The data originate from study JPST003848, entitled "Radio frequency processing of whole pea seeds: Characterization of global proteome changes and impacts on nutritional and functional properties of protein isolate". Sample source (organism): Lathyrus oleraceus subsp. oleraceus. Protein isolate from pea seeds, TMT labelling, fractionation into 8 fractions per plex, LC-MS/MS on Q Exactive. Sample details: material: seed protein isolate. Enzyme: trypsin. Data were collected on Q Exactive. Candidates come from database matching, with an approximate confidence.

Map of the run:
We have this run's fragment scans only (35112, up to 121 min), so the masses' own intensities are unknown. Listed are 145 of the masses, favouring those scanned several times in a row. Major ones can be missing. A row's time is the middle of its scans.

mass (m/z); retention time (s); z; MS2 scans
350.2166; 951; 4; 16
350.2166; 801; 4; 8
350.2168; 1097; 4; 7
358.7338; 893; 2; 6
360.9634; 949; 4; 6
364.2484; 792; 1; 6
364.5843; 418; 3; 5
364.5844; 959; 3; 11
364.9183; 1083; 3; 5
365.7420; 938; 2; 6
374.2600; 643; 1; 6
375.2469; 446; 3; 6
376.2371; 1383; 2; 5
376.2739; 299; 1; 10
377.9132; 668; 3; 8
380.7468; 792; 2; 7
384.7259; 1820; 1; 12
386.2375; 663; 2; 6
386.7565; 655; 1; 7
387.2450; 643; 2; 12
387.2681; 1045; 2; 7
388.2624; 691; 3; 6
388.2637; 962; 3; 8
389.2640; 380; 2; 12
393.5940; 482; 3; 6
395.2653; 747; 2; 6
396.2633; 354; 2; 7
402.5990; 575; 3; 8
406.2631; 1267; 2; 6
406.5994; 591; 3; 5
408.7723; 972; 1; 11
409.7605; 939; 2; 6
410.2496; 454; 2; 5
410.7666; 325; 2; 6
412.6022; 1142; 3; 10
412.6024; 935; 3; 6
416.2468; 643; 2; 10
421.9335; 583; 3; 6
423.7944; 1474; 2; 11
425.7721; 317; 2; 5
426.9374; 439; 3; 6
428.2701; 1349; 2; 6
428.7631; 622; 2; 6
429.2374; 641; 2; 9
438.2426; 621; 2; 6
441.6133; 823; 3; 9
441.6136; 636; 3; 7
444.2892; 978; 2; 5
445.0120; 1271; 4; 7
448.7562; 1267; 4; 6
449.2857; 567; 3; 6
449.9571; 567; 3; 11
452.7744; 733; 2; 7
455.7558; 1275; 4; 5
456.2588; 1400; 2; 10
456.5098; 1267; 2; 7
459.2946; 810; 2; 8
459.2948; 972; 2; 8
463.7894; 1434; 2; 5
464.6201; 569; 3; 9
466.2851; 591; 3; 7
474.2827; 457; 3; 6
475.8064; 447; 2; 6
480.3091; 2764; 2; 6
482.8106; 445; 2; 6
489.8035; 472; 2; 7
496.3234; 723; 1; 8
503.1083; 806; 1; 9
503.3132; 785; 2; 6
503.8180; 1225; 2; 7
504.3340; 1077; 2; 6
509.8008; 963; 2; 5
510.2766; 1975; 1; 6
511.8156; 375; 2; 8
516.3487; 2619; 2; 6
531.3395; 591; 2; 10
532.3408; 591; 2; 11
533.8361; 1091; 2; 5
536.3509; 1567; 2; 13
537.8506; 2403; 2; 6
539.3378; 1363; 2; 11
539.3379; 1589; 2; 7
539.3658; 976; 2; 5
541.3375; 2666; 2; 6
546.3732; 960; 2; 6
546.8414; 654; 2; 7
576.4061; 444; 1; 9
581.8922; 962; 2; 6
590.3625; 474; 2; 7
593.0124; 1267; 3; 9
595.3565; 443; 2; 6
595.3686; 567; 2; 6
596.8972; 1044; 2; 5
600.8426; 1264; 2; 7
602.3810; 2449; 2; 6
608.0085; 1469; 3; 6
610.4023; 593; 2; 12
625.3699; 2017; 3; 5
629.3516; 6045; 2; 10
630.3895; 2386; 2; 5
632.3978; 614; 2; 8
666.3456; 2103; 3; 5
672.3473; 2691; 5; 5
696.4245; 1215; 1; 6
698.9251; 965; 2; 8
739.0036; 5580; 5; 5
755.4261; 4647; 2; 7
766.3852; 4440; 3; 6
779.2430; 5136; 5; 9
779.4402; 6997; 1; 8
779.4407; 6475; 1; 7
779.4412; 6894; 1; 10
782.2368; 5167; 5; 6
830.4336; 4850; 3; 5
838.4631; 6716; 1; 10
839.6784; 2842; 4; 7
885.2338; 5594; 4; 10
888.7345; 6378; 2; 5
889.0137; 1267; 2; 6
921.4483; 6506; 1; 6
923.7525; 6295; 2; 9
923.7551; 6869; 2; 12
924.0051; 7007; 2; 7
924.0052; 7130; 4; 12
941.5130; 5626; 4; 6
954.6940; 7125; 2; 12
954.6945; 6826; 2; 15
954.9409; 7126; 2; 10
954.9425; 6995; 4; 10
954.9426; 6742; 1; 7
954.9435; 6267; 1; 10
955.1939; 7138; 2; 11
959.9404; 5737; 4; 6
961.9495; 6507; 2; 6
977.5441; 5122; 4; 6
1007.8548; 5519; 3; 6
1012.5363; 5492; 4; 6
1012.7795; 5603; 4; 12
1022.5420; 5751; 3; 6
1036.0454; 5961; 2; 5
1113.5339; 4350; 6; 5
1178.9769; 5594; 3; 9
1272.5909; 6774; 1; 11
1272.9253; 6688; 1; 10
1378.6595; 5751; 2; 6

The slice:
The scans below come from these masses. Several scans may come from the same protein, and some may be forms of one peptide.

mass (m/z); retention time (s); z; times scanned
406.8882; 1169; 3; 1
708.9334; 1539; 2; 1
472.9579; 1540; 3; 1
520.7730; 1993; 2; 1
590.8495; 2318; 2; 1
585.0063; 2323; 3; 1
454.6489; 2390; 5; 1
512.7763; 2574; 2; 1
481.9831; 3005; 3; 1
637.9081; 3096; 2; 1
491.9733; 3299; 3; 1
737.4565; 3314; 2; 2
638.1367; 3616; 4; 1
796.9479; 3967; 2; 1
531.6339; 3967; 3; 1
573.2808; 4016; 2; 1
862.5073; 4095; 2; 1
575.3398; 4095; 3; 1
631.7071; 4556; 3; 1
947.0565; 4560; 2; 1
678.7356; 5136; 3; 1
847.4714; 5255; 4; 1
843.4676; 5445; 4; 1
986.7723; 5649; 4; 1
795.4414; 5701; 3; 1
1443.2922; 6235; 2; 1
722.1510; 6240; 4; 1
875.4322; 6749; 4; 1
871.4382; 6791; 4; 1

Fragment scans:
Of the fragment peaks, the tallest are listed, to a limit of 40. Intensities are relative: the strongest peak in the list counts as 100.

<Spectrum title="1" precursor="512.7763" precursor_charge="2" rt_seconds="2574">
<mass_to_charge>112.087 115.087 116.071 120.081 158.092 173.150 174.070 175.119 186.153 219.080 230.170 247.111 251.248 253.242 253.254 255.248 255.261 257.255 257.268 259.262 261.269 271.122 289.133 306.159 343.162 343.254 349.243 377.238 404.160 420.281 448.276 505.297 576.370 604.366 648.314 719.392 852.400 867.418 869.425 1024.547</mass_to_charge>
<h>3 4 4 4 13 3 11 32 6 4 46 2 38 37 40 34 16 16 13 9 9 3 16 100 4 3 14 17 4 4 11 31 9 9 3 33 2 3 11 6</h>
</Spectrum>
Interpreted peaks: [(175.119, "y1 +R"), (306.159, "y2 +M"), (648.314, "y6"), (377.238, "b1 +(+229.16)-F"), (448.276, "b2 +A"), (505.297, "b3 +G"), (604.366, "b4 +V"), (719.392, "b5 +D"), (158.092, "y1-NH3"), (289.133, "y2-NH3"), (404.160, "y3-NH3"), (349.243, "a1"), (420.281, "a2"), (576.370, "a4"), (1024.547, "p"), (343.162, "AGVD internal"), (112.087, "Imm-R-NH3"), (120.081, "Imm-F"), (230.170, "tag ion")]
Peptide: (+229.16)-FAGVDMR 0.99

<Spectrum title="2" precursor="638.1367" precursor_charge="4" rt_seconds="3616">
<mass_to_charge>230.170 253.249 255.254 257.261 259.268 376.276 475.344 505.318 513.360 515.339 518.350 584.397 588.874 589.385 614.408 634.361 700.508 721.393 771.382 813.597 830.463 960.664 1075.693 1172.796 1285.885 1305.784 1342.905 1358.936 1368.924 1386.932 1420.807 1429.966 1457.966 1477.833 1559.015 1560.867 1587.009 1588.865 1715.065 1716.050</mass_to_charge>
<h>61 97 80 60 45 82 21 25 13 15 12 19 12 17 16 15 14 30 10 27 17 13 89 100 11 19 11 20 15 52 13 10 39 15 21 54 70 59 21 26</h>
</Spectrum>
Interpreted peaks: [(376.276, "y1 +K(+229.16)"), (505.318, "y2 +E"), (634.361, "y3 +E"), (721.393, "y4 +S"), (1172.796, "b4"), (1285.885, "b5 +L"), (1386.932, "b6 +T"), (1457.966, "b7 +A"), (1587.009, "b8 +E"), (1716.050, "b9 +E"), (1368.924, "b6-H2O"), (1358.936, "a6"), (1429.966, "a7"), (1559.015, "a8"), (230.170, "tag ion")]
Peptide: (+229.16)-K(+229.16)K(+229.16)LDLTAEELSEEK(+229.16) 0.99

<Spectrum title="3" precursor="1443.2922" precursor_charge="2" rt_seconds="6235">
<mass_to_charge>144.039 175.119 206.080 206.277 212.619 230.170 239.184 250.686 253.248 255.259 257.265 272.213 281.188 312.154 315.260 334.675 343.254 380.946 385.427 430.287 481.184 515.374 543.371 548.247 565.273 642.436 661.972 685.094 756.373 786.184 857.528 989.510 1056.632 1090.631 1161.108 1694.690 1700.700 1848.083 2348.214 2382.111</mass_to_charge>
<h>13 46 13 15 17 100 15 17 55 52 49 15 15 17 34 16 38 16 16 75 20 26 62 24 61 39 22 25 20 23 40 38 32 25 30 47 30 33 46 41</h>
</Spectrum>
Interpreted peaks: [(175.119, "y1 +R"), (565.273, "y4 +NFE"), (989.510, "y8"), (343.254, "b1 +(+229.16)-L"), (430.287, "b2 +S"), (543.371, "b3 +L"), (642.436, "b4 +V"), (857.528, "b6 +TN"), (1056.632, "b8 +AQ"), (548.247, "y4-NH3"), (315.260, "a1"), (515.374, "a3"), (230.170, "tag ion")]
Peptide: (+229.16)-LSLVTNAQGEVVETLLPVLDNFER 0.90

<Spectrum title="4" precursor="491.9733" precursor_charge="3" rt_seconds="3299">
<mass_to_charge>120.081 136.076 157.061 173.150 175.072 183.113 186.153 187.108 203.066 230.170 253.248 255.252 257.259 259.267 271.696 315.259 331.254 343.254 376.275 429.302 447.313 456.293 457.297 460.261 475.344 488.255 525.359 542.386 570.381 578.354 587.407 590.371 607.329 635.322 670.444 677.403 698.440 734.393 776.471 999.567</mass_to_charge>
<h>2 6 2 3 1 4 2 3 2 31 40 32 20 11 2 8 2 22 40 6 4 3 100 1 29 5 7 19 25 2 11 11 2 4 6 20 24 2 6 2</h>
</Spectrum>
Interpreted peaks: [(376.275, "y1 +K(+229.16)"), (475.344, "y2 +V"), (590.371, "y3 +D"), (677.403, "y4 +S"), (776.471, "y5 +V"), (343.254, "b1 +(+229.16)-L"), (457.297, "b2 +N"), (570.381, "b3 +I"), (698.440, "b4 +Q"), (999.567, "b7 +VSD"), (315.259, "a1"), (429.302, "a2"), (542.386, "a3"), (670.444, "a4"), (175.072, "SD-CO internal"), (187.108, "VS internal"), (203.066, "SD internal"), (230.170, "tag ion")]
Peptide: (+229.16)-LNIQVSDVK(+229.16) 0.99

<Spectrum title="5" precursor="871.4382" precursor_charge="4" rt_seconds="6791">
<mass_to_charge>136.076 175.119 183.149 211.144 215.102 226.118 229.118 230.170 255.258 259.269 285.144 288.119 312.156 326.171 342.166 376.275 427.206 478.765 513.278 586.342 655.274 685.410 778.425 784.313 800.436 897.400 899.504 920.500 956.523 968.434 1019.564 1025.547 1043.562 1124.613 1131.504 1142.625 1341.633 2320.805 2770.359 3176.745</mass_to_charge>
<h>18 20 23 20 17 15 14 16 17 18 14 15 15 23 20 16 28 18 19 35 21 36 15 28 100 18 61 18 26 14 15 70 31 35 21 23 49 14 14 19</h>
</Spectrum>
Interpreted peaks: [(175.119, "y1 +R"), (655.274, "y5"), (784.313, "y6 +E"), (897.400, "y7 +I"), (968.434, "y8 +A"), (1131.504, "y9 +Y"), (1341.633, "y11 +PL"), (586.342, "b3 +[+229.1629]-DQI"), (685.410, "b4 +V"), (800.436, "b5 +D"), (899.504, "b6 +V"), (956.523, "b7 +G"), (1043.562, "b8 +S"), (1142.625, "b9 +V"), (1025.547, "b8-H2O"), (1124.613, "b9-H2O"), (183.149, "PL-CO internal"), (211.144, "PL internal"), (215.102, "VD internal"), (229.118, "VE internal"), (288.119, "SAE internal"), (136.076, "Imm-Y"), (230.170, "tag ion")]
Peptide: [+229.1629]-DQIVDVGSVVEAVSAEAGDAPLYAIESLC[+45.9877]MR 0.90

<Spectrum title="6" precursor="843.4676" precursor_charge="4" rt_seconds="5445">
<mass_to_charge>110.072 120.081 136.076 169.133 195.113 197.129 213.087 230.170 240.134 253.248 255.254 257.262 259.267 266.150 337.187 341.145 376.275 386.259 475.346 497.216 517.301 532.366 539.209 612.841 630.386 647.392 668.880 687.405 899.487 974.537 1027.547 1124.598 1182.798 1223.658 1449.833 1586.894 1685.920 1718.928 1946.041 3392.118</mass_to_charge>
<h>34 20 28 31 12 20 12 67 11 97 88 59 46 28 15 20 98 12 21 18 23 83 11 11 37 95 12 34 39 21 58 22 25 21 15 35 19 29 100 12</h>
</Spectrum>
Interpreted peaks: [(376.275, "y1 +K(+229.16)"), (475.346, "y2 +V"), (532.366, "y3 +G"), (647.392, "y4 +N(+0.98)"), (386.259, "b2 +(+229.16)-GV"), (517.301, "b3 +M"), (630.386, "b4 +L"), (687.405, "b5 +G"), (899.487, "b7 +PD"), (1027.547, "b8 +Q"), (1124.598, "b9 +P"), (1223.658, "b10 +V"), (1449.833, "b12 +IL"), (1586.894, "b13 +H"), (1946.041, "b16 +MLD"), (1685.920, "p^2+"), (169.133, "PV-CO internal"), (195.113, "PP internal"), (197.129, "PV internal"), (213.087, "PD internal"), (240.134, "PAA internal"), (266.150, "PPA internal"), (337.187, "PPAA internal"), (341.145, "PDQ internal"), (497.216, "HMLD internal"), (110.072, "Imm-H"), (230.170, "tag ion")]
Peptide: (+229.16)-GVMLGPDQPVILHMLDIPPAAESLN(+0.98)GVK(+229.16) 0.99

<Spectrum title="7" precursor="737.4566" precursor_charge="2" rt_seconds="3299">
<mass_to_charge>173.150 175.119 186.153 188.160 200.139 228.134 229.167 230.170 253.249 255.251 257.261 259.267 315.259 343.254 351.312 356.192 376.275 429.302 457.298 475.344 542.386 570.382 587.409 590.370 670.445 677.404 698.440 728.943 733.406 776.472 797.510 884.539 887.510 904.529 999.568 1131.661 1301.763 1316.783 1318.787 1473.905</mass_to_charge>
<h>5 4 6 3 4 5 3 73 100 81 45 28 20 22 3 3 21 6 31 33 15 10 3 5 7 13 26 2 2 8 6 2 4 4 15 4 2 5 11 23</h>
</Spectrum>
The same neutral mass as scan 4, in a different charge state and at about the same time. The peaks in common include that scan's b3, b4, b7, y1, y2, y3, y4 and y5.
Interpreted peaks: [(376.275, "y1 +K(+229.16)"), (475.344, "y2 +V"), (590.370, "y3 +D"), (677.404, "y4 +S"), (776.472, "y5 +V"), (904.529, "y6 +Q"), (1131.661, "y8 +NI"), (343.254, "b1 +(+229.16)-L"), (457.298, "b2 +N"), (570.382, "b3 +I"), (698.440, "b4 +Q"), (797.510, "b5 +V"), (884.539, "b6 +S"), (999.568, "b7 +D"), (887.510, "y6-NH3"), (315.259, "a1"), (429.302, "a2"), (542.386, "a3"), (670.445, "a4"), (728.943, "p-NH3^2+"), (1473.905, "p"), (356.192, "NIQ internal"), (230.170, "tag ion")]
Peptide: (+229.16)-LNIQVSDVK(+229.16) 0.99

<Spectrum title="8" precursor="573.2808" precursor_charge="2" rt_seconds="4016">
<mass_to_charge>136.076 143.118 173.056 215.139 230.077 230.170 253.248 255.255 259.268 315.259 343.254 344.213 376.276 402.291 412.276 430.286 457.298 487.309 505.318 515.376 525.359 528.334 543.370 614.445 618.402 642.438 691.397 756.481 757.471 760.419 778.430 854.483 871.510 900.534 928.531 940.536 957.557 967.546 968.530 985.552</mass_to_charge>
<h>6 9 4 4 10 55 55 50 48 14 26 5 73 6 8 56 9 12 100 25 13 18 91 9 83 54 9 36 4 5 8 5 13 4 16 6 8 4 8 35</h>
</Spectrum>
Interpreted peaks: [(344.213, "b1 +[+229.1629]-N"), (457.298, "b2 +L"), (528.334, "b3 +A"), (691.397, "b4 +Y"), (778.430, "b5 +S"), (760.419, "b5-H2O"), (136.076, "Imm-Y"), (230.170, "tag ion")]
Peptide: [+229.1629]-NLAYSC[+45.9877]LS 0.90
Likely also present: (+229.16)-LSLVNDGGIIEK(+229.16) (3+, m/z 572.68): y1 376.276, b2 430.286, y2 505.318, b3 543.370, y3 618.402, b4 642.438, b5 756.481, b6 871.510, b7 928.531, b8 985.552

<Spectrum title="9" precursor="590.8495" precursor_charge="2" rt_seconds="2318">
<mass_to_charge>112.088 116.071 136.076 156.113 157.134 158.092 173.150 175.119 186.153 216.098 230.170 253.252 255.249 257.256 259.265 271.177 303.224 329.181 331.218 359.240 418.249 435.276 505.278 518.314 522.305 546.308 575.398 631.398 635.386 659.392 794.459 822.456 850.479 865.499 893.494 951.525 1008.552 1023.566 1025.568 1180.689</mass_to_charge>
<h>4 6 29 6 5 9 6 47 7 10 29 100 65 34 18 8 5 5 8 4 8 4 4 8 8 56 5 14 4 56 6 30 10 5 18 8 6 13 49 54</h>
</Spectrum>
Interpreted peaks: [(175.119, "y1 +R"), (359.240, "y3 +AI"), (522.305, "y4 +Y"), (635.386, "y5 +I"), (850.479, "y7 +SQ"), (331.218, "b1 +(+229.16)-T"), (418.249, "b2 +S"), (546.308, "b3 +Q"), (659.392, "b4 +I"), (822.456, "b5 +Y"), (893.494, "b6 +A"), (158.092, "y1-NH3"), (271.177, "y2-NH3"), (505.278, "y4-NH3"), (303.224, "a1"), (518.314, "a3"), (631.398, "a4"), (794.459, "a5"), (865.499, "a6"), (1180.689, "p"), (216.098, "SQ internal"), (329.181, "SQI internal"), (112.088, "Imm-R-NH3"), (136.076, "Imm-Y"), (230.170, "tag ion")]
Peptide: (+229.16)-TSQIYAIR 0.99

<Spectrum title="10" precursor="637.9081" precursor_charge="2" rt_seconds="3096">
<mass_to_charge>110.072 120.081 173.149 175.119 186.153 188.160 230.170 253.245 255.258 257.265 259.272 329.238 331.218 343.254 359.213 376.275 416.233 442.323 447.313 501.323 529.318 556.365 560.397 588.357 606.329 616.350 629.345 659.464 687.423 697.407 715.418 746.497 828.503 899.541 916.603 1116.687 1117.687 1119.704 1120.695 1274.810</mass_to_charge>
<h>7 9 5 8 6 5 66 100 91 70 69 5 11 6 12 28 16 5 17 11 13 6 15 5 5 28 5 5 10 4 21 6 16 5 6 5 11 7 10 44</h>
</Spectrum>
Interpreted peaks: [(376.275, "y1 +K(+229.16)"), (447.313, "y2 +A"), (560.397, "y3 +L"), (659.464, "y4 +V"), (746.497, "y5 +S"), (916.603, "y7 +GL"), (359.213, "b1 +(+229.16)-E"), (416.233, "b2 +G"), (529.318, "b3 +L"), (616.350, "b4 +S"), (715.418, "b5 +V"), (828.503, "b6 +L"), (899.541, "b7 +A"), (697.407, "b5-H2O"), (331.218, "a1"), (501.323, "a3"), (588.357, "a4"), (687.423, "a5"), (1274.810, "p"), (230.170, "tag ion")]
Peptide: (+229.16)-EGLSVLAK(+229.16) 0.99

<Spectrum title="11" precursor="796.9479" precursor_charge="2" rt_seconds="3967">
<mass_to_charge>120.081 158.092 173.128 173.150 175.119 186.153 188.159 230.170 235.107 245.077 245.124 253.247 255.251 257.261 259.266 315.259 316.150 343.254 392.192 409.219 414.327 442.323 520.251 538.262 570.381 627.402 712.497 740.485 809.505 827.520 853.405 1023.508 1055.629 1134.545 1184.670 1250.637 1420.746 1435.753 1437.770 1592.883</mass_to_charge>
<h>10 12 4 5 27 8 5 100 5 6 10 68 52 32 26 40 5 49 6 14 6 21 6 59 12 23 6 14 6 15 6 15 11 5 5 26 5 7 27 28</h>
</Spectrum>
Interpreted peaks: [(175.119, "y1 +R"), (409.219, "y3 +FS"), (538.262, "y4 +E"), (853.405, "y7 +SID"), (1023.508, "y9 +GL"), (1250.637, "y11 +VQ"), (343.254, "b1 +(+229.16)-I"), (442.323, "b2 +V"), (570.381, "b3 +Q"), (627.402, "b4 +G"), (740.485, "b5 +L"), (827.520, "b6 +S"), (1055.629, "b8 +ID"), (1184.670, "b9 +E"), (158.092, "y1-NH3"), (245.124, "y2-NH3"), (392.192, "y3-NH3"), (520.251, "y4-H2O"), (1134.545, "y10-NH3"), (809.505, "b6-H2O"), (315.259, "a1"), (414.327, "a2"), (1592.883, "p"), (235.107, "FS internal"), (245.077, "DE internal"), (316.150, "SID internal"), (120.081, "Imm-F"), (230.170, "tag ion")]
Peptide: (+229.16)-IVQGLSIDEFSR 0.99

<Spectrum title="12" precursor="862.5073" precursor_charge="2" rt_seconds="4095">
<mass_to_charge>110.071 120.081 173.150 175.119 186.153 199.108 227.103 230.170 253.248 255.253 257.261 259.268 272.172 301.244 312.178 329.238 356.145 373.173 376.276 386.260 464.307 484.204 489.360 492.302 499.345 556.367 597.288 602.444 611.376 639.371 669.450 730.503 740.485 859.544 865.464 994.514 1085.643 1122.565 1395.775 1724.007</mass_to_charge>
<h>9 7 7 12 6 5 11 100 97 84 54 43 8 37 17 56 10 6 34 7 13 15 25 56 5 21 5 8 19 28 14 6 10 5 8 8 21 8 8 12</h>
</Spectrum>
Interpreted peaks: [(376.276, "y1 +K(+229.16)"), (489.360, "y2 +L"), (602.444, "y3 +I"), (730.503, "y4 +Q"), (859.544, "y5 +E"), (1085.643, "y7 +PE"), (1395.775, "y9 +YF"), (329.238, "b1 +(+229.16)-V"), (492.302, "b2 +Y"), (639.371, "b3 +F"), (865.464, "b5 +PE"), (994.514, "b6 +E"), (1122.565, "b7 +Q"), (301.244, "a1"), (464.307, "a2"), (611.376, "a3"), (1724.007, "p"), (356.145, "PEE internal"), (484.204, "PEEQ internal"), (597.288, "PEEQI internal"), (120.081, "Imm-F"), (230.170, "tag ion")]
Peptide: (+229.16)-VYFPEEQILK(+229.16) 0.99

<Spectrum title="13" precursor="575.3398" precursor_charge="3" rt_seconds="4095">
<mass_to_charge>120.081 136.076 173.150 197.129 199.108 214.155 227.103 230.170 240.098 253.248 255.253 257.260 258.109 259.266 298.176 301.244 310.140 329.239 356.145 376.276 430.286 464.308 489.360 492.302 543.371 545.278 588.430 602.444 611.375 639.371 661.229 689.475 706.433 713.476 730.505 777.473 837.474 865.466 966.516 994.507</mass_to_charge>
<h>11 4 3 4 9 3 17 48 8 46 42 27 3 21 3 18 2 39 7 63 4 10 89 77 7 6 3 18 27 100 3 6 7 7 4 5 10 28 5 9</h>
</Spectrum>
Same neutral mass as scan 12, in a different charge state and at about the same time. Recurring here: that scan's b2, b3, b5, b6, y1, y2, y3 and y4.
Interpreted peaks: [(376.276, "y1 +K(+229.16)"), (489.360, "y2 +L"), (602.444, "y3 +I"), (730.505, "y4 +Q"), (329.239, "b1 +(+229.16)-V"), (492.302, "b2 +Y"), (639.371, "b3 +F"), (865.466, "b5 +PE"), (994.507, "b6 +E"), (713.476, "y4-NH3"), (301.244, "a1"), (464.308, "a2"), (611.375, "a3"), (837.474, "a5"), (966.516, "a6"), (199.108, "PE-CO internal"), (227.103, "PE internal"), (240.098, "EQ-H2O internal"), (258.109, "EQ internal"), (356.145, "PEE internal"), (120.081, "Imm-F"), (136.076, "Imm-Y"), (230.170, "tag ion")]
Peptide: (+229.16)-VYFPEEQILK(+229.16) 0.99

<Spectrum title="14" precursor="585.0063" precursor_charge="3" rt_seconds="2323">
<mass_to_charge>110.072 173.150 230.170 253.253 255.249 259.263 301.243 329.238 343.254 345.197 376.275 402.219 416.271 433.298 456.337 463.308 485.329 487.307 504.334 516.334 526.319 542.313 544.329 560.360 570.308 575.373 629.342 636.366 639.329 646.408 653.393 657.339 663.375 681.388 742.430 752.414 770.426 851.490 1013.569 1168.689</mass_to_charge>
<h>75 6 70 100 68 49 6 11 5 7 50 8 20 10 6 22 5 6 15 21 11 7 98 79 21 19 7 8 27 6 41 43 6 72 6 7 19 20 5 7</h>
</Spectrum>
Interpreted peaks: [(376.275, "y1 +K(+229.16)"), (463.308, "y2 +S"), (560.360, "y3 +P"), (329.238, "b1 +(+229.16)-V"), (416.271, "b2 +S"), (544.329, "b3 +Q"), (681.388, "b4 +H"), (851.490, "b6 +LG"), (526.319, "b3-H2O"), (663.375, "b4-H2O"), (301.243, "a1"), (516.334, "a3"), (653.393, "a4"), (110.072, "Imm-H"), (230.170, "tag ion")]
Peptide: (+229.16)-VSQHLGLNDPSK(+229.16) 0.99
Likely also present: (+229.16)-DGPASLM(+15.99)TSAAQK(+229.16) (3+, m/z 584.32): b2 402.219, y2 504.334, b4 570.308, y3 575.373, y4 646.408, b5 657.339, b6 770.426

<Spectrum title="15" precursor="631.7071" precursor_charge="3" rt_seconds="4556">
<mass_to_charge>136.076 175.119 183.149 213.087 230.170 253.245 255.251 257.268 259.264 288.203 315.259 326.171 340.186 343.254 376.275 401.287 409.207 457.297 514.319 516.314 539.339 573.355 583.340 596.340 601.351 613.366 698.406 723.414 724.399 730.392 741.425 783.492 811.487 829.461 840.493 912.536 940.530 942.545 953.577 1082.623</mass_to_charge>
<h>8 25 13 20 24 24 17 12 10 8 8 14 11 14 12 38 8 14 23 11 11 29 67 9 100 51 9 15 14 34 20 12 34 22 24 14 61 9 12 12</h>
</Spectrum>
Interpreted peaks: [(175.119, "y1 +R"), (288.203, "y2 +L"), (401.287, "y3 +I"), (516.314, "y4 +D"), (613.366, "y5 +P"), (741.425, "y6 +Q"), (840.493, "y7 +V"), (953.577, "y8 +L"), (1082.623, "y9 +E"), (343.254, "b1 +(+229.16)-I"), (457.297, "b2 +N"), (514.319, "b3 +G"), (601.351, "b4 +S"), (698.406, "b5 +P"), (811.487, "b6 +I"), (940.530, "b7 +E"), (596.340, "y5-NH3"), (723.414, "y6-H2O"), (724.399, "y6-NH3"), (583.340, "b4-H2O"), (315.259, "a1"), (573.355, "a4"), (783.492, "a6"), (912.536, "a7"), (213.087, "PD internal"), (326.171, "PDI internal"), (340.186, "PIE internal"), (230.170, "tag ion")]
Peptide: (+229.16)-INGSPIELVQPDILR 0.99

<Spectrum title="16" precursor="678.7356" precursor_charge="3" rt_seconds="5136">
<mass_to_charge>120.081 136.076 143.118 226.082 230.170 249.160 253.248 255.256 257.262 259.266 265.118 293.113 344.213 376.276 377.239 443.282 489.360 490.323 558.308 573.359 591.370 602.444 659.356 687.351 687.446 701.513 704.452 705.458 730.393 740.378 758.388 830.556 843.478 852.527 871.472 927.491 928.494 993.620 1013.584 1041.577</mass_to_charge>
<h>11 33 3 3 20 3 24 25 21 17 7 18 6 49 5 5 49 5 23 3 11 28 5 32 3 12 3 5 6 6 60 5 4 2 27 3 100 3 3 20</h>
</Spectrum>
Interpreted peaks: [(376.276, "y1 +K(+229.16)"), (489.360, "y2 +I"), (602.444, "y3 +L"), (701.513, "y4 +V"), (830.556, "y5 +E"), (993.620, "y6 +Y"), (344.213, "b1 +(+229.16)-N"), (443.282, "b2 +V"), (558.308, "b3 +D"), (687.351, "b4 +E"), (758.388, "b5 +A"), (871.472, "b6 +L"), (928.494, "b7 +G"), (1041.577, "b8 +I"), (573.359, "y8-H2O^2+"), (740.378, "b5-H2O"), (659.356, "a4"), (730.393, "a5"), (843.478, "a6"), (1013.584, "a8"), (265.118, "YE-CO internal"), (293.113, "YE internal"), (136.076, "Imm-Y"), (230.170, "tag ion")]
Peptide: (+229.16)-NVDEALGIYEVLIK(+229.16) 0.99

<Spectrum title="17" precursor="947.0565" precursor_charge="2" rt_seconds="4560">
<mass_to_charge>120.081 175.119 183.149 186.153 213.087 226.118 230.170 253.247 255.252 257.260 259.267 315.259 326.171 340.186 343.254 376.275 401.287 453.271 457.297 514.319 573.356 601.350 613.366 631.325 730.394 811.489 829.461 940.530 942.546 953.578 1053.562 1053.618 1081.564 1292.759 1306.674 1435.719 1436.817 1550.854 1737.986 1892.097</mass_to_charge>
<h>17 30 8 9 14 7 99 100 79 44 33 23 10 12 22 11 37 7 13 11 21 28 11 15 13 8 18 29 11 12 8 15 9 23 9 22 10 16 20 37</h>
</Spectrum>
The same neutral mass as scan 15, in a different charge state and at about the same time. Recurring here: that scan's b3, b4, b6, b7, y1, y3, y5 and y8.
Interpreted peaks: [(175.119, "y1 +R"), (401.287, "y3 +IL"), (613.366, "y5 +PD"), (953.578, "y8 +LVQ"), (1292.759, "y11 +PIE"), (1436.817, "y13 +GS"), (1550.854, "y14 +N"), (343.254, "b1 +(+229.16)-I"), (457.297, "b2 +N"), (514.319, "b3 +G"), (601.350, "b4 +S"), (811.489, "b6 +PI"), (940.530, "b7 +E"), (1053.618, "b8 +L"), (315.259, "a1"), (573.356, "a4"), (326.171, "PDI internal"), (340.186, "PIE internal"), (453.271, "PIEL internal"), (230.170, "tag ion")]
Peptide: (+229.16)-INGSPIELVQPDILR 0.99

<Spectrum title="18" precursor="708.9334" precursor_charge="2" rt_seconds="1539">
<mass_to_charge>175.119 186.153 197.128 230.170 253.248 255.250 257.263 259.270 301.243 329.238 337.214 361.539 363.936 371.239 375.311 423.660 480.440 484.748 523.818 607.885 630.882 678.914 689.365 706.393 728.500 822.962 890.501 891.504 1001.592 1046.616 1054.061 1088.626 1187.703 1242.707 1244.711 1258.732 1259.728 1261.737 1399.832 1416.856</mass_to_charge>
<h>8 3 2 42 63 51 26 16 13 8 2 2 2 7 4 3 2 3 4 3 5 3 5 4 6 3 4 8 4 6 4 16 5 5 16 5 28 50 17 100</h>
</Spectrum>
Interpreted peaks: [(175.119, "y1 +R"), (371.239, "y3 +PV"), (728.500, "y4 +K(+229.16)"), (1001.592, "y7 +SGE"), (1088.626, "y8 +S"), (329.238, "b1 +(+229.16)-V"), (689.365, "b5"), (1046.616, "b6 +K(+229.16)"), (523.818, "b6^2+"), (301.243, "a1"), (1416.856, "p"), (230.170, "tag ion")]
Peptide: (+229.16)-VSSGEK(+229.16)PVR 0.90

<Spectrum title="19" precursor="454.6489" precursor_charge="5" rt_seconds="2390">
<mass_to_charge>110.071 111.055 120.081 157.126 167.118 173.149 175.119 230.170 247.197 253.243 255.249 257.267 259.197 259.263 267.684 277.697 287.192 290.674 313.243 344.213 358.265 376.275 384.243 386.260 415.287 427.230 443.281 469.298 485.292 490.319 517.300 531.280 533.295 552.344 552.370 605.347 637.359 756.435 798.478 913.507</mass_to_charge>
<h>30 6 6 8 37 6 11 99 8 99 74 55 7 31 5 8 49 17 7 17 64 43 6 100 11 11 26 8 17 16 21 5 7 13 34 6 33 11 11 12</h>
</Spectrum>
Interpreted peaks: [(175.119, "y1 +R"), (798.478, "y4 +EHK(+229.16)"), (913.507, "y5 +D"), (344.213, "b1 +(+229.16)-N"), (443.281, "b2 +V"), (290.674, "b3^2+ +H"), (637.359, "b4 +G"), (427.230, "b6-H2O^2+"), (415.287, "a2"), (552.344, "a3"), (110.071, "Imm-H"), (120.081, "Imm-F"), (230.170, "tag ion")]
Peptide: (+229.16)-NVHGFSLGDSLDEHK(+229.16)R 0.90

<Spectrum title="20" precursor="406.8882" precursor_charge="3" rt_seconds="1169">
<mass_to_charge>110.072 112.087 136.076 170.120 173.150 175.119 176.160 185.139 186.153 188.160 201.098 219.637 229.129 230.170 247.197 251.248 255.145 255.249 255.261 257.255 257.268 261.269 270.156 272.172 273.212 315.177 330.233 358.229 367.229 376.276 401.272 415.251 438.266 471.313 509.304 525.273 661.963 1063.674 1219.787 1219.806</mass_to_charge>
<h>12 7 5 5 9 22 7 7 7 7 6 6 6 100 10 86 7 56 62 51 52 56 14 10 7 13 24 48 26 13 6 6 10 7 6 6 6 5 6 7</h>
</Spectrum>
Interpreted peaks: [(376.276, "y1 +K[+229.1629]"), (525.273, "y2 +C[+45.9877]"), (367.229, "b1 +[+229.1629]-H"), (438.266, "b2 +A"), (219.637, "b2^2+"), (509.304, "b3 +A"), (110.072, "Imm-H"), (230.170, "tag ion")]
Peptide: [+229.1629]-HAAANC[+45.9877]K[+229.1629] 0.90

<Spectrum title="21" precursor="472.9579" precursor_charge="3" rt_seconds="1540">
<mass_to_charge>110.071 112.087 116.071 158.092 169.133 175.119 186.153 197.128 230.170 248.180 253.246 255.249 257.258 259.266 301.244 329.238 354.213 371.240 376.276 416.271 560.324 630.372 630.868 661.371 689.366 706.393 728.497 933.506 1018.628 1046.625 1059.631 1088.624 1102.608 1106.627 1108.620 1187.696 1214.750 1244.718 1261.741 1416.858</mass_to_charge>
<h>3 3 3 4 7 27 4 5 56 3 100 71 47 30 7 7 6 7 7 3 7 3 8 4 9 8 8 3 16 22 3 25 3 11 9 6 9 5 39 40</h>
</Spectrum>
The same neutral mass as scan 18, at another charge and at about the same time. The peaks in common include scan 18's b1, b5, b6, y1, y3, y4 and y8.
Interpreted peaks: [(175.119, "y1 +R"), (371.240, "y3 +PV"), (728.497, "y4 +K(+229.16)"), (1088.624, "y8"), (329.238, "b1 +(+229.16)-V"), (416.271, "b2 +S"), (560.324, "b4 +SG"), (689.366, "b5 +E"), (1046.625, "b6 +K(+229.16)"), (158.092, "y1-NH3"), (354.213, "y3-NH3"), (301.244, "a1"), (661.371, "a5"), (1018.628, "a6"), (1416.858, "p"), (112.087, "Imm-R-NH3"), (230.170, "tag ion")]
Peptide: (+229.16)-VSSGEK(+229.16)PVR 0.99

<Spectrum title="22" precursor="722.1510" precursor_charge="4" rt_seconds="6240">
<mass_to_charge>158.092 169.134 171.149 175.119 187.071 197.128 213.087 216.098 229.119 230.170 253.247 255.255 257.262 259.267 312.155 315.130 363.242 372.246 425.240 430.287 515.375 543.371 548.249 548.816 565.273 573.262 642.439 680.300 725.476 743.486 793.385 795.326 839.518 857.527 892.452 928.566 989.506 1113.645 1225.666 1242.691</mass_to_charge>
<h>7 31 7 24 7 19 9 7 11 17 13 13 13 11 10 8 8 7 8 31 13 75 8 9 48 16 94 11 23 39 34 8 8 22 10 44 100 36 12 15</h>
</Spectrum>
The same neutral mass as scan 3, at another charge and at about the same time. Shared peaks include scan 3's b2, b3, b4, b6, y1, y4 and y8.
Interpreted peaks: [(175.119, "y1 +R"), (565.273, "y4 +NFE"), (680.300, "y5 +D"), (793.385, "y6 +L"), (892.452, "y7 +V"), (989.506, "y8 +P"), (430.287, "b2 +(+229.16)-LS"), (543.371, "b3 +L"), (642.439, "b4 +V"), (743.486, "b5 +T"), (857.527, "b6 +N"), (928.566, "b7 +A"), (1113.645, "b9 +QG"), (1242.691, "b10 +E"), (158.092, "y1-NH3"), (548.249, "y4-NH3"), (725.476, "b5-H2O"), (839.518, "b6-H2O"), (1225.666, "b10-NH3"), (515.375, "a3"), (169.134, "PV-CO internal"), (187.071, "GE internal"), (197.128, "PV internal"), (216.098, "TN internal"), (229.119, "EV internal"), (315.130, "QGE internal"), (425.240, "PVLD internal"), (230.170, "tag ion")]
Peptide: (+229.16)-LSLVTNAQGEVVETLLPVLDNFER 0.99

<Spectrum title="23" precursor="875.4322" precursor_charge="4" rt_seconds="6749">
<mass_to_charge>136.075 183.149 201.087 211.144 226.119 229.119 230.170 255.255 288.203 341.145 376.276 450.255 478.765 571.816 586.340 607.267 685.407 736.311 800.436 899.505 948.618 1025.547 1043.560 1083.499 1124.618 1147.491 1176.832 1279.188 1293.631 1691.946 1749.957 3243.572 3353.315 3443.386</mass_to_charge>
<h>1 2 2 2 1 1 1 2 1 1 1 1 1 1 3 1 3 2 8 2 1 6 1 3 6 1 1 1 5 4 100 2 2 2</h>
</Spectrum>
Relative to scan 5, the neutral mass is about 15.98 Da heavier. The peaks in common include that scan's b3, b4, b5, b6 and b8. Shifted by that mass: scan 5's y9 to 1147.491.
Interpreted peaks: [(1147.491, "y9"), (586.340, "b3 +[+229.1629]-DQI"), (685.407, "b4 +V"), (800.436, "b5 +D"), (899.505, "b6 +V"), (1043.560, "b8 +GS"), (607.267, "y5-CH4SO"), (736.311, "y6-CH4SO"), (1083.499, "y9-CH4SO"), (1293.631, "y11-CH4SO"), (1025.547, "b8-H2O"), (1124.618, "b9-H2O"), (136.075, "Imm-Y"), (230.170, "tag ion")]
Peptide: [+229.1629]-DQIVDVGSVVEAVSAEAGDAPLYAIESLC[+45.9877]M[+15.9949]R 0.60 / something else 0.40

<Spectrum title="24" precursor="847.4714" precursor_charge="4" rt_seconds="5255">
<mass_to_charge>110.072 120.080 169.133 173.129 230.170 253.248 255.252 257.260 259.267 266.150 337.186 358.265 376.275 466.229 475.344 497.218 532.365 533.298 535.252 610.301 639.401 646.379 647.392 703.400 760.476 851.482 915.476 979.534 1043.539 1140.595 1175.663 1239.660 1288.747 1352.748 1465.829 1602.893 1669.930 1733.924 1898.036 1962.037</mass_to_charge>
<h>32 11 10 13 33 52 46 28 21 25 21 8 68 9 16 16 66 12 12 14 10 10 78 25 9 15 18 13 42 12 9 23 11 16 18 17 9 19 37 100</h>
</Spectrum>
Relative to scan 6, this peptide measures about 16.02 Da heavier. The peaks in common include that scan's y1, y2, y3 and y4. Shifted by that mass: that scan's b8 to 1043.539, b9 to 1140.595, b10 to 1239.660, b12 to 1465.829, b13 to 1602.893.
Interpreted peaks: [(376.275, "y1 +K(+229.16)"), (475.344, "y2 +V"), (532.365, "y3 +G"), (647.392, "y4 +N(+0.98)"), (760.476, "y5 +L"), (533.298, "b3 +(+229.16)-GVM(+15.99)"), (646.379, "b4 +L"), (703.400, "b5 +G"), (915.476, "b7 +PD"), (1043.539, "b8 +Q"), (1140.595, "b9 +P"), (1239.660, "b10 +V"), (1352.748, "b11 +I"), (1465.829, "b12 +L"), (1602.893, "b13 +H"), (1733.924, "b14 +M"), (1962.037, "b16 +LD"), (639.401, "b5-CH4SO"), (851.482, "b7-CH4SO"), (979.534, "b8-CH4SO"), (1175.663, "b10-CH4SO"), (1288.747, "b11-CH4SO"), (1669.930, "b14-CH4SO"), (1898.036, "b16-CH4SO"), (358.265, "a2"), (266.150, "PPA internal"), (337.186, "PPAA internal"), (466.229, "PPAAE internal"), (497.218, "HMLD internal"), (110.072, "Imm-H"), (230.170, "tag ion")]
Peptide: (+229.16)-GVM(+15.99)LGPDQPVILHMLDIPPAAESLN(+0.98)GVK(+229.16) 0.99

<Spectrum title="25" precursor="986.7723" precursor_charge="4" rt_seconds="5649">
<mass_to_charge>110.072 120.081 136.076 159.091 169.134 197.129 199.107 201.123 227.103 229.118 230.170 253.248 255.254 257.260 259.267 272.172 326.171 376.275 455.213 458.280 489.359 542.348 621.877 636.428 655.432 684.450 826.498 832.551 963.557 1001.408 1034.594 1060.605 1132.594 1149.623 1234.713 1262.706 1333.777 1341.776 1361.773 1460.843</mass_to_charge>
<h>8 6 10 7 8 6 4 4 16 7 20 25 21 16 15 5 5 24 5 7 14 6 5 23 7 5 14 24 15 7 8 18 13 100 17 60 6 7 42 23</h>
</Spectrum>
Interpreted peaks: [(376.275, "y1 +K(+229.16)"), (489.359, "y2 +L"), (636.428, "y3 +F"), (832.551, "y5 +PV"), (542.348, "b4"), (655.432, "b5 +I"), (826.498, "b7 +GN"), (963.557, "b8 +H"), (1034.594, "b9 +A"), (1149.623, "b10 +D"), (1262.706, "b11 +I"), (1361.773, "b12 +V"), (1460.843, "b13 +V"), (1132.594, "b10-NH3"), (1234.713, "a11"), (1333.777, "a12"), (169.134, "PV-CO internal"), (197.129, "PV internal"), (199.107, "PE-CO internal"), (201.123, "DI-CO internal"), (227.103, "PE internal"), (229.118, "DI internal"), (326.171, "PEV internal"), (455.213, "PEVE internal"), (110.072, "Imm-H"), (120.081, "Imm-F"), (136.076, "Imm-Y"), (159.091, "Imm-W"), (230.170, "tag ion")]
Peptide: (+229.16)-GAIAIGNHADIVVWQPEVEFDLDDDYPVFLK(+229.16) 0.90

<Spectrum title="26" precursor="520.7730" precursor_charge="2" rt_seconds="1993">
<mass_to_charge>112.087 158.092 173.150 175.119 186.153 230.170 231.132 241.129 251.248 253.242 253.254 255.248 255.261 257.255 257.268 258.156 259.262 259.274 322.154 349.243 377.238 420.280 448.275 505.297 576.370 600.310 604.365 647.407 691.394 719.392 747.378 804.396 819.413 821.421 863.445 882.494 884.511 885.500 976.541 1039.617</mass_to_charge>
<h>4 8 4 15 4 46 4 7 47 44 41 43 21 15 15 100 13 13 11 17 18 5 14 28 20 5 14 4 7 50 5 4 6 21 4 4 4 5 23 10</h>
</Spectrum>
Against scan 1, the neutral mass is about 15.99 Da heavier. Shared peaks include scan 1's b1, b2, b3, b4, b5 and y1. Shifted by that mass: scan 1's y2 to 322.154.
Interpreted peaks: [(175.119, "y1 +R"), (322.154, "y2 +M(+15.99)"), (377.238, "b1 +(+229.16)-F"), (448.275, "b2 +A"), (505.297, "b3 +G"), (604.365, "b4 +V"), (719.392, "b5 +D"), (158.092, "y1-NH3"), (258.156, "y2-CH4SO"), (600.310, "y6-CH4SO"), (349.243, "a1"), (420.280, "a2"), (576.370, "a4"), (691.394, "a5"), (112.087, "Imm-R-NH3"), (230.170, "tag ion")]
Peptide: (+229.16)-FAGVDM(+15.99)R 0.99

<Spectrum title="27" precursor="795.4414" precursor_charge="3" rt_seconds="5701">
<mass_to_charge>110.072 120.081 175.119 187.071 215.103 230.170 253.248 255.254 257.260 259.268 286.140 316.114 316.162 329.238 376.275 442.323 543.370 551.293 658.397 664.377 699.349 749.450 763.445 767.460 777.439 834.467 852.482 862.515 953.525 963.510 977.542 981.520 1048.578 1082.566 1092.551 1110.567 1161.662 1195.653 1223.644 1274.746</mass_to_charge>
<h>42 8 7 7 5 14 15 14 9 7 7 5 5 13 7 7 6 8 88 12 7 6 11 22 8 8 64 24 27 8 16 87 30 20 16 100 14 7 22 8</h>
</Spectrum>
Interpreted peaks: [(175.119, "y1 +R"), (551.293, "y5"), (664.377, "y6 +L"), (763.445, "y7 +V"), (862.515, "y8 +V"), (977.542, "y9 +D"), (1048.578, "y10 +A"), (1161.662, "y11 +I"), (1274.746, "y12 +L"), (329.238, "b1 +(+229.16)-V"), (442.323, "b2 +I"), (543.370, "b3 +T"), (658.397, "b4 +D"), (852.482, "b6 +HG"), (981.520, "b7 +E"), (1110.567, "b8 +E"), (1223.644, "b9 +L"), (316.162, "y3-NH3"), (777.439, "b5-H2O"), (834.467, "b6-H2O"), (963.510, "b7-H2O"), (1092.551, "b8-H2O"), (953.525, "a7"), (1082.566, "a8"), (1195.653, "a9"), (187.071, "GE internal"), (215.103, "DV internal"), (286.140, "ADV internal"), (316.114, "GEE internal"), (110.072, "Imm-H"), (120.081, "Imm-F"), (230.170, "tag ion")]
Peptide: (+229.16)-VITDHGEELIADVVLFATGR 0.99

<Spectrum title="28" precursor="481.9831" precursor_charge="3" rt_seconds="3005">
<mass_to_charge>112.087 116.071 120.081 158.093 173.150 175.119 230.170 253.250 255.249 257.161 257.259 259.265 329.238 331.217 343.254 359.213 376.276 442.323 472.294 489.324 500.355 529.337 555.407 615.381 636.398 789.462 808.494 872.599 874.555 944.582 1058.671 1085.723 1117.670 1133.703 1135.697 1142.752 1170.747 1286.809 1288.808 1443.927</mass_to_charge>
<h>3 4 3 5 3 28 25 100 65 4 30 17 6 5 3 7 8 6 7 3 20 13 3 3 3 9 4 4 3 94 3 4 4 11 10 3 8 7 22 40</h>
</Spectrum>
Interpreted peaks: [(175.119, "y1 +R"), (500.355, "y4 +ILV"), (615.381, "y5 +D"), (1085.723, "y7 +IK(+229.16)"), (359.213, "b1 +(+229.16)-E"), (472.294, "b2 +I"), (944.582, "b4 +K(+229.16)D"), (529.337, "b5^2+ +I"), (1170.747, "b6 +L"), (158.093, "y1-NH3"), (257.161, "y2-NH3"), (331.217, "a1"), (1142.752, "a6"), (1443.927, "p"), (112.087, "Imm-R-NH3"), (230.170, "tag ion")]
Peptide: (+229.16)-EIK(+229.16)DILVR 0.99

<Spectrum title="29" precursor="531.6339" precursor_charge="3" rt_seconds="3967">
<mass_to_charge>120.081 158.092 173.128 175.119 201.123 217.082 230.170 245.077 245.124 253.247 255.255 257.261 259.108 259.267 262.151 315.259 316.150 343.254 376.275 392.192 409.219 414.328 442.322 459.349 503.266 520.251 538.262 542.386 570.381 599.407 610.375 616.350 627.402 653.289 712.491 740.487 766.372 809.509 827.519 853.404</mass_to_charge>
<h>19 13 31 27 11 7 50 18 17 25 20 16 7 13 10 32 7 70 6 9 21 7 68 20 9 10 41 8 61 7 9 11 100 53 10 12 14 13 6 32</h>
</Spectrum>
The same neutral mass as scan 11, in a different charge state and at about the same time. Recurring here: that scan's b3, b4, b5, b6, y1, y3, y4 and y7.
Interpreted peaks: [(175.119, "y1 +R"), (262.151, "y2 +S"), (409.219, "y3 +F"), (538.262, "y4 +E"), (653.289, "y5 +D"), (766.372, "y6 +I"), (853.404, "y7 +S"), (343.254, "b1 +(+229.16)-I"), (442.322, "b2 +V"), (570.381, "b3 +Q"), (627.402, "b4 +G"), (740.487, "b5 +L"), (827.519, "b6 +S"), (158.092, "y1-NH3"), (245.124, "y2-NH3"), (392.192, "y3-NH3"), (520.251, "y4-H2O"), (610.375, "b4-NH3"), (809.509, "b6-H2O"), (315.259, "a1"), (414.328, "a2"), (542.386, "a3"), (599.407, "a4"), (712.491, "a5"), (173.128, "LS-CO internal"), (201.123, "LS internal"), (217.082, "DE-CO internal"), (245.077, "DE internal"), (316.150, "SID internal"), (120.081, "Imm-F"), (230.170, "tag ion")]
Peptide: (+229.16)-IVQGLSIDEFSR 0.99

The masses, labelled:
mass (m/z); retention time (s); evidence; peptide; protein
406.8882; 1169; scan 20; [+229.1629]-HAAANC[+45.9877]K[+229.1629]; Malate dehydrogenase (A0A9D5A7Y5)
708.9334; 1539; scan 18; (+229.16)-VSSGEK(+229.16)PVR; Malate dehydrogenase (A0A9D5A7Y5)
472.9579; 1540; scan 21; (+229.16)-VSSGEK(+229.16)PVR; Malate dehydrogenase (A0A9D5A7Y5)
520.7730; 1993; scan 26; (+229.16)-FAGVDM(+15.99)R; 40S ribosomal protein S16 (A0A9D4YMT2)
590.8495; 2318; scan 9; (+229.16)-TSQIYAIR; 40S ribosomal protein S16 (A0A9D4YMT2)
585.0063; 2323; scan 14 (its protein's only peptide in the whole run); (+229.16)-VSQHLGLNDPSK(+229.16); ubiquitinyl hydrolase 1 (A0A9D4W417) (rests on one peptide)
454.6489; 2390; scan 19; (+229.16)-NVHGFSLGDSLDEHK(+229.16)R; Zinc finger ZPR1-type domain-containing protein (A0A9D4W1S6)
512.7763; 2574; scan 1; (+229.16)-FAGVDMR; 40S ribosomal protein S16 (A0A9D4YMT2)
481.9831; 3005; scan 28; (+229.16)-EIK(+229.16)DILVR; 40S ribosomal protein S16 (A0A9D4YMT2)
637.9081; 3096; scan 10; (+229.16)-EGLSVLAK(+229.16); allantoinase (A0A9D5H0T8)
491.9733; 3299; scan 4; (+229.16)-LNIQVSDVK(+229.16); a variant or close relative of Malate dehydrogenase (A0A9D5A7Y5)
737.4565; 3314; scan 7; (+229.16)-LNIQVSDVK(+229.16); a variant or close relative of Malate dehydrogenase (A0A9D5A7Y5)
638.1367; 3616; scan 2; (+229.16)-K(+229.16)K(+229.16)LDLTAEELSEEK(+229.16); Malate dehydrogenase (A0A9D5A7Y5)
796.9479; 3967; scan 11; (+229.16)-IVQGLSIDEFSR; Malate dehydrogenase (A0A9D5A7Y5)
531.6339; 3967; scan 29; (+229.16)-IVQGLSIDEFSR; Malate dehydrogenase (A0A9D5A7Y5)
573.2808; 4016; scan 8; [+229.1629]-NLAYSC[+45.9877]LS; a variant or close relative of Malate dehydrogenase (A0A9D5A7Y5)
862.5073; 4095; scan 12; (+229.16)-VYFPEEQILK(+229.16); Phenylcoumaran benzylic ether reductase Betv6 (A0A9D5BCX8)
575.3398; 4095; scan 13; (+229.16)-VYFPEEQILK(+229.16); Phenylcoumaran benzylic ether reductase Betv6 (A0A9D5BCX8)
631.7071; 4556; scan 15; (+229.16)-INGSPIELVQPDILR; a variant or close relative of 40S ribosomal protein S16 (A0A9D4YMT2)
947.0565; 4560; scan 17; (+229.16)-INGSPIELVQPDILR; a variant or close relative of 40S ribosomal protein S16 (A0A9D4YMT2)
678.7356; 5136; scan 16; (+229.16)-NVDEALGIYEVLIK(+229.16); Protein SLOW GREEN 1, chloroplastic (A0A9D4ZX40)
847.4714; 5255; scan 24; (+229.16)-GVM(+15.99)LGPDQPVILHMLDIPPAAESLN(+0.98)GVK(+229.16); a variant or close relative of Malate dehydrogenase (A0A9D5A7Y5)
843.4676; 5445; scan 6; (+229.16)-GVMLGPDQPVILHMLDIPPAAESLN(+0.98)GVK(+229.16); a variant or close relative of Malate dehydrogenase (A0A9D5A7Y5)
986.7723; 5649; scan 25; (+229.16)-GAIAIGNHADIVVWQPEVEFDLDDDYPVFLK(+229.16); allantoinase (A0A9D5H0T8)
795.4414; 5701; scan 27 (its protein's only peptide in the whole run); (+229.16)-VITDHGEELIADVVLFATGR; Glutathione reductase, cytosolic (Q43621) (rests on one peptide)
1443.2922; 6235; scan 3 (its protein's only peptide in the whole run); (+229.16)-LSLVTNAQGEVVETLLPVLDNFER; GrpE protein homolog (A0A9D4XVC0) (rests on one peptide)
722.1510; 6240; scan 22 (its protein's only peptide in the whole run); (+229.16)-LSLVTNAQGEVVETLLPVLDNFER; GrpE protein homolog (A0A9D4XVC0) (rests on one peptide)
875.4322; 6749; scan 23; [+229.1629]-DQIVDVGSVVEAVSAEAGDAPLYAIESLC[+45.9877]M[+15.9949]R (uncertain); Zinc finger ZPR1-type domain-containing protein (A0A9D4W1S6), if the peptide is right
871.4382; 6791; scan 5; [+229.1629]-DQIVDVGSVVEAVSAEAGDAPLYAIESLC[+45.9877]MR; Zinc finger ZPR1-type domain-containing protein (A0A9D4W1S6)

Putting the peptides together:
- Scans 1, 9, 15, 17, 26 and 28: 4 peptides of 40S ribosomal protein S16 (KIW84_010238, A0A9D4YMT2) or of its close relatives.
- Scans 2, 4, 6, 7, 8, 11, 18, 20, 21, 24 and 29: 7 peptides of Malate dehydrogenase (KIW84_063608, A0A9D5A7Y5) or of its close relatives.
- Scans 5 and 19: 2 peptides of Zinc finger ZPR1-type domain-containing protein (KIW84_061214, A0A9D4W1S6). These scans cover residues 7-37 and 396-411 of its 495 residues. Scan 23 may belong here too.
- Scans 10 and 25: 2 peptides of allantoinase (KIW84_015483, A0A9D5H0T8). These scans cover residues 220-227 and 437-467 of its 511 residues.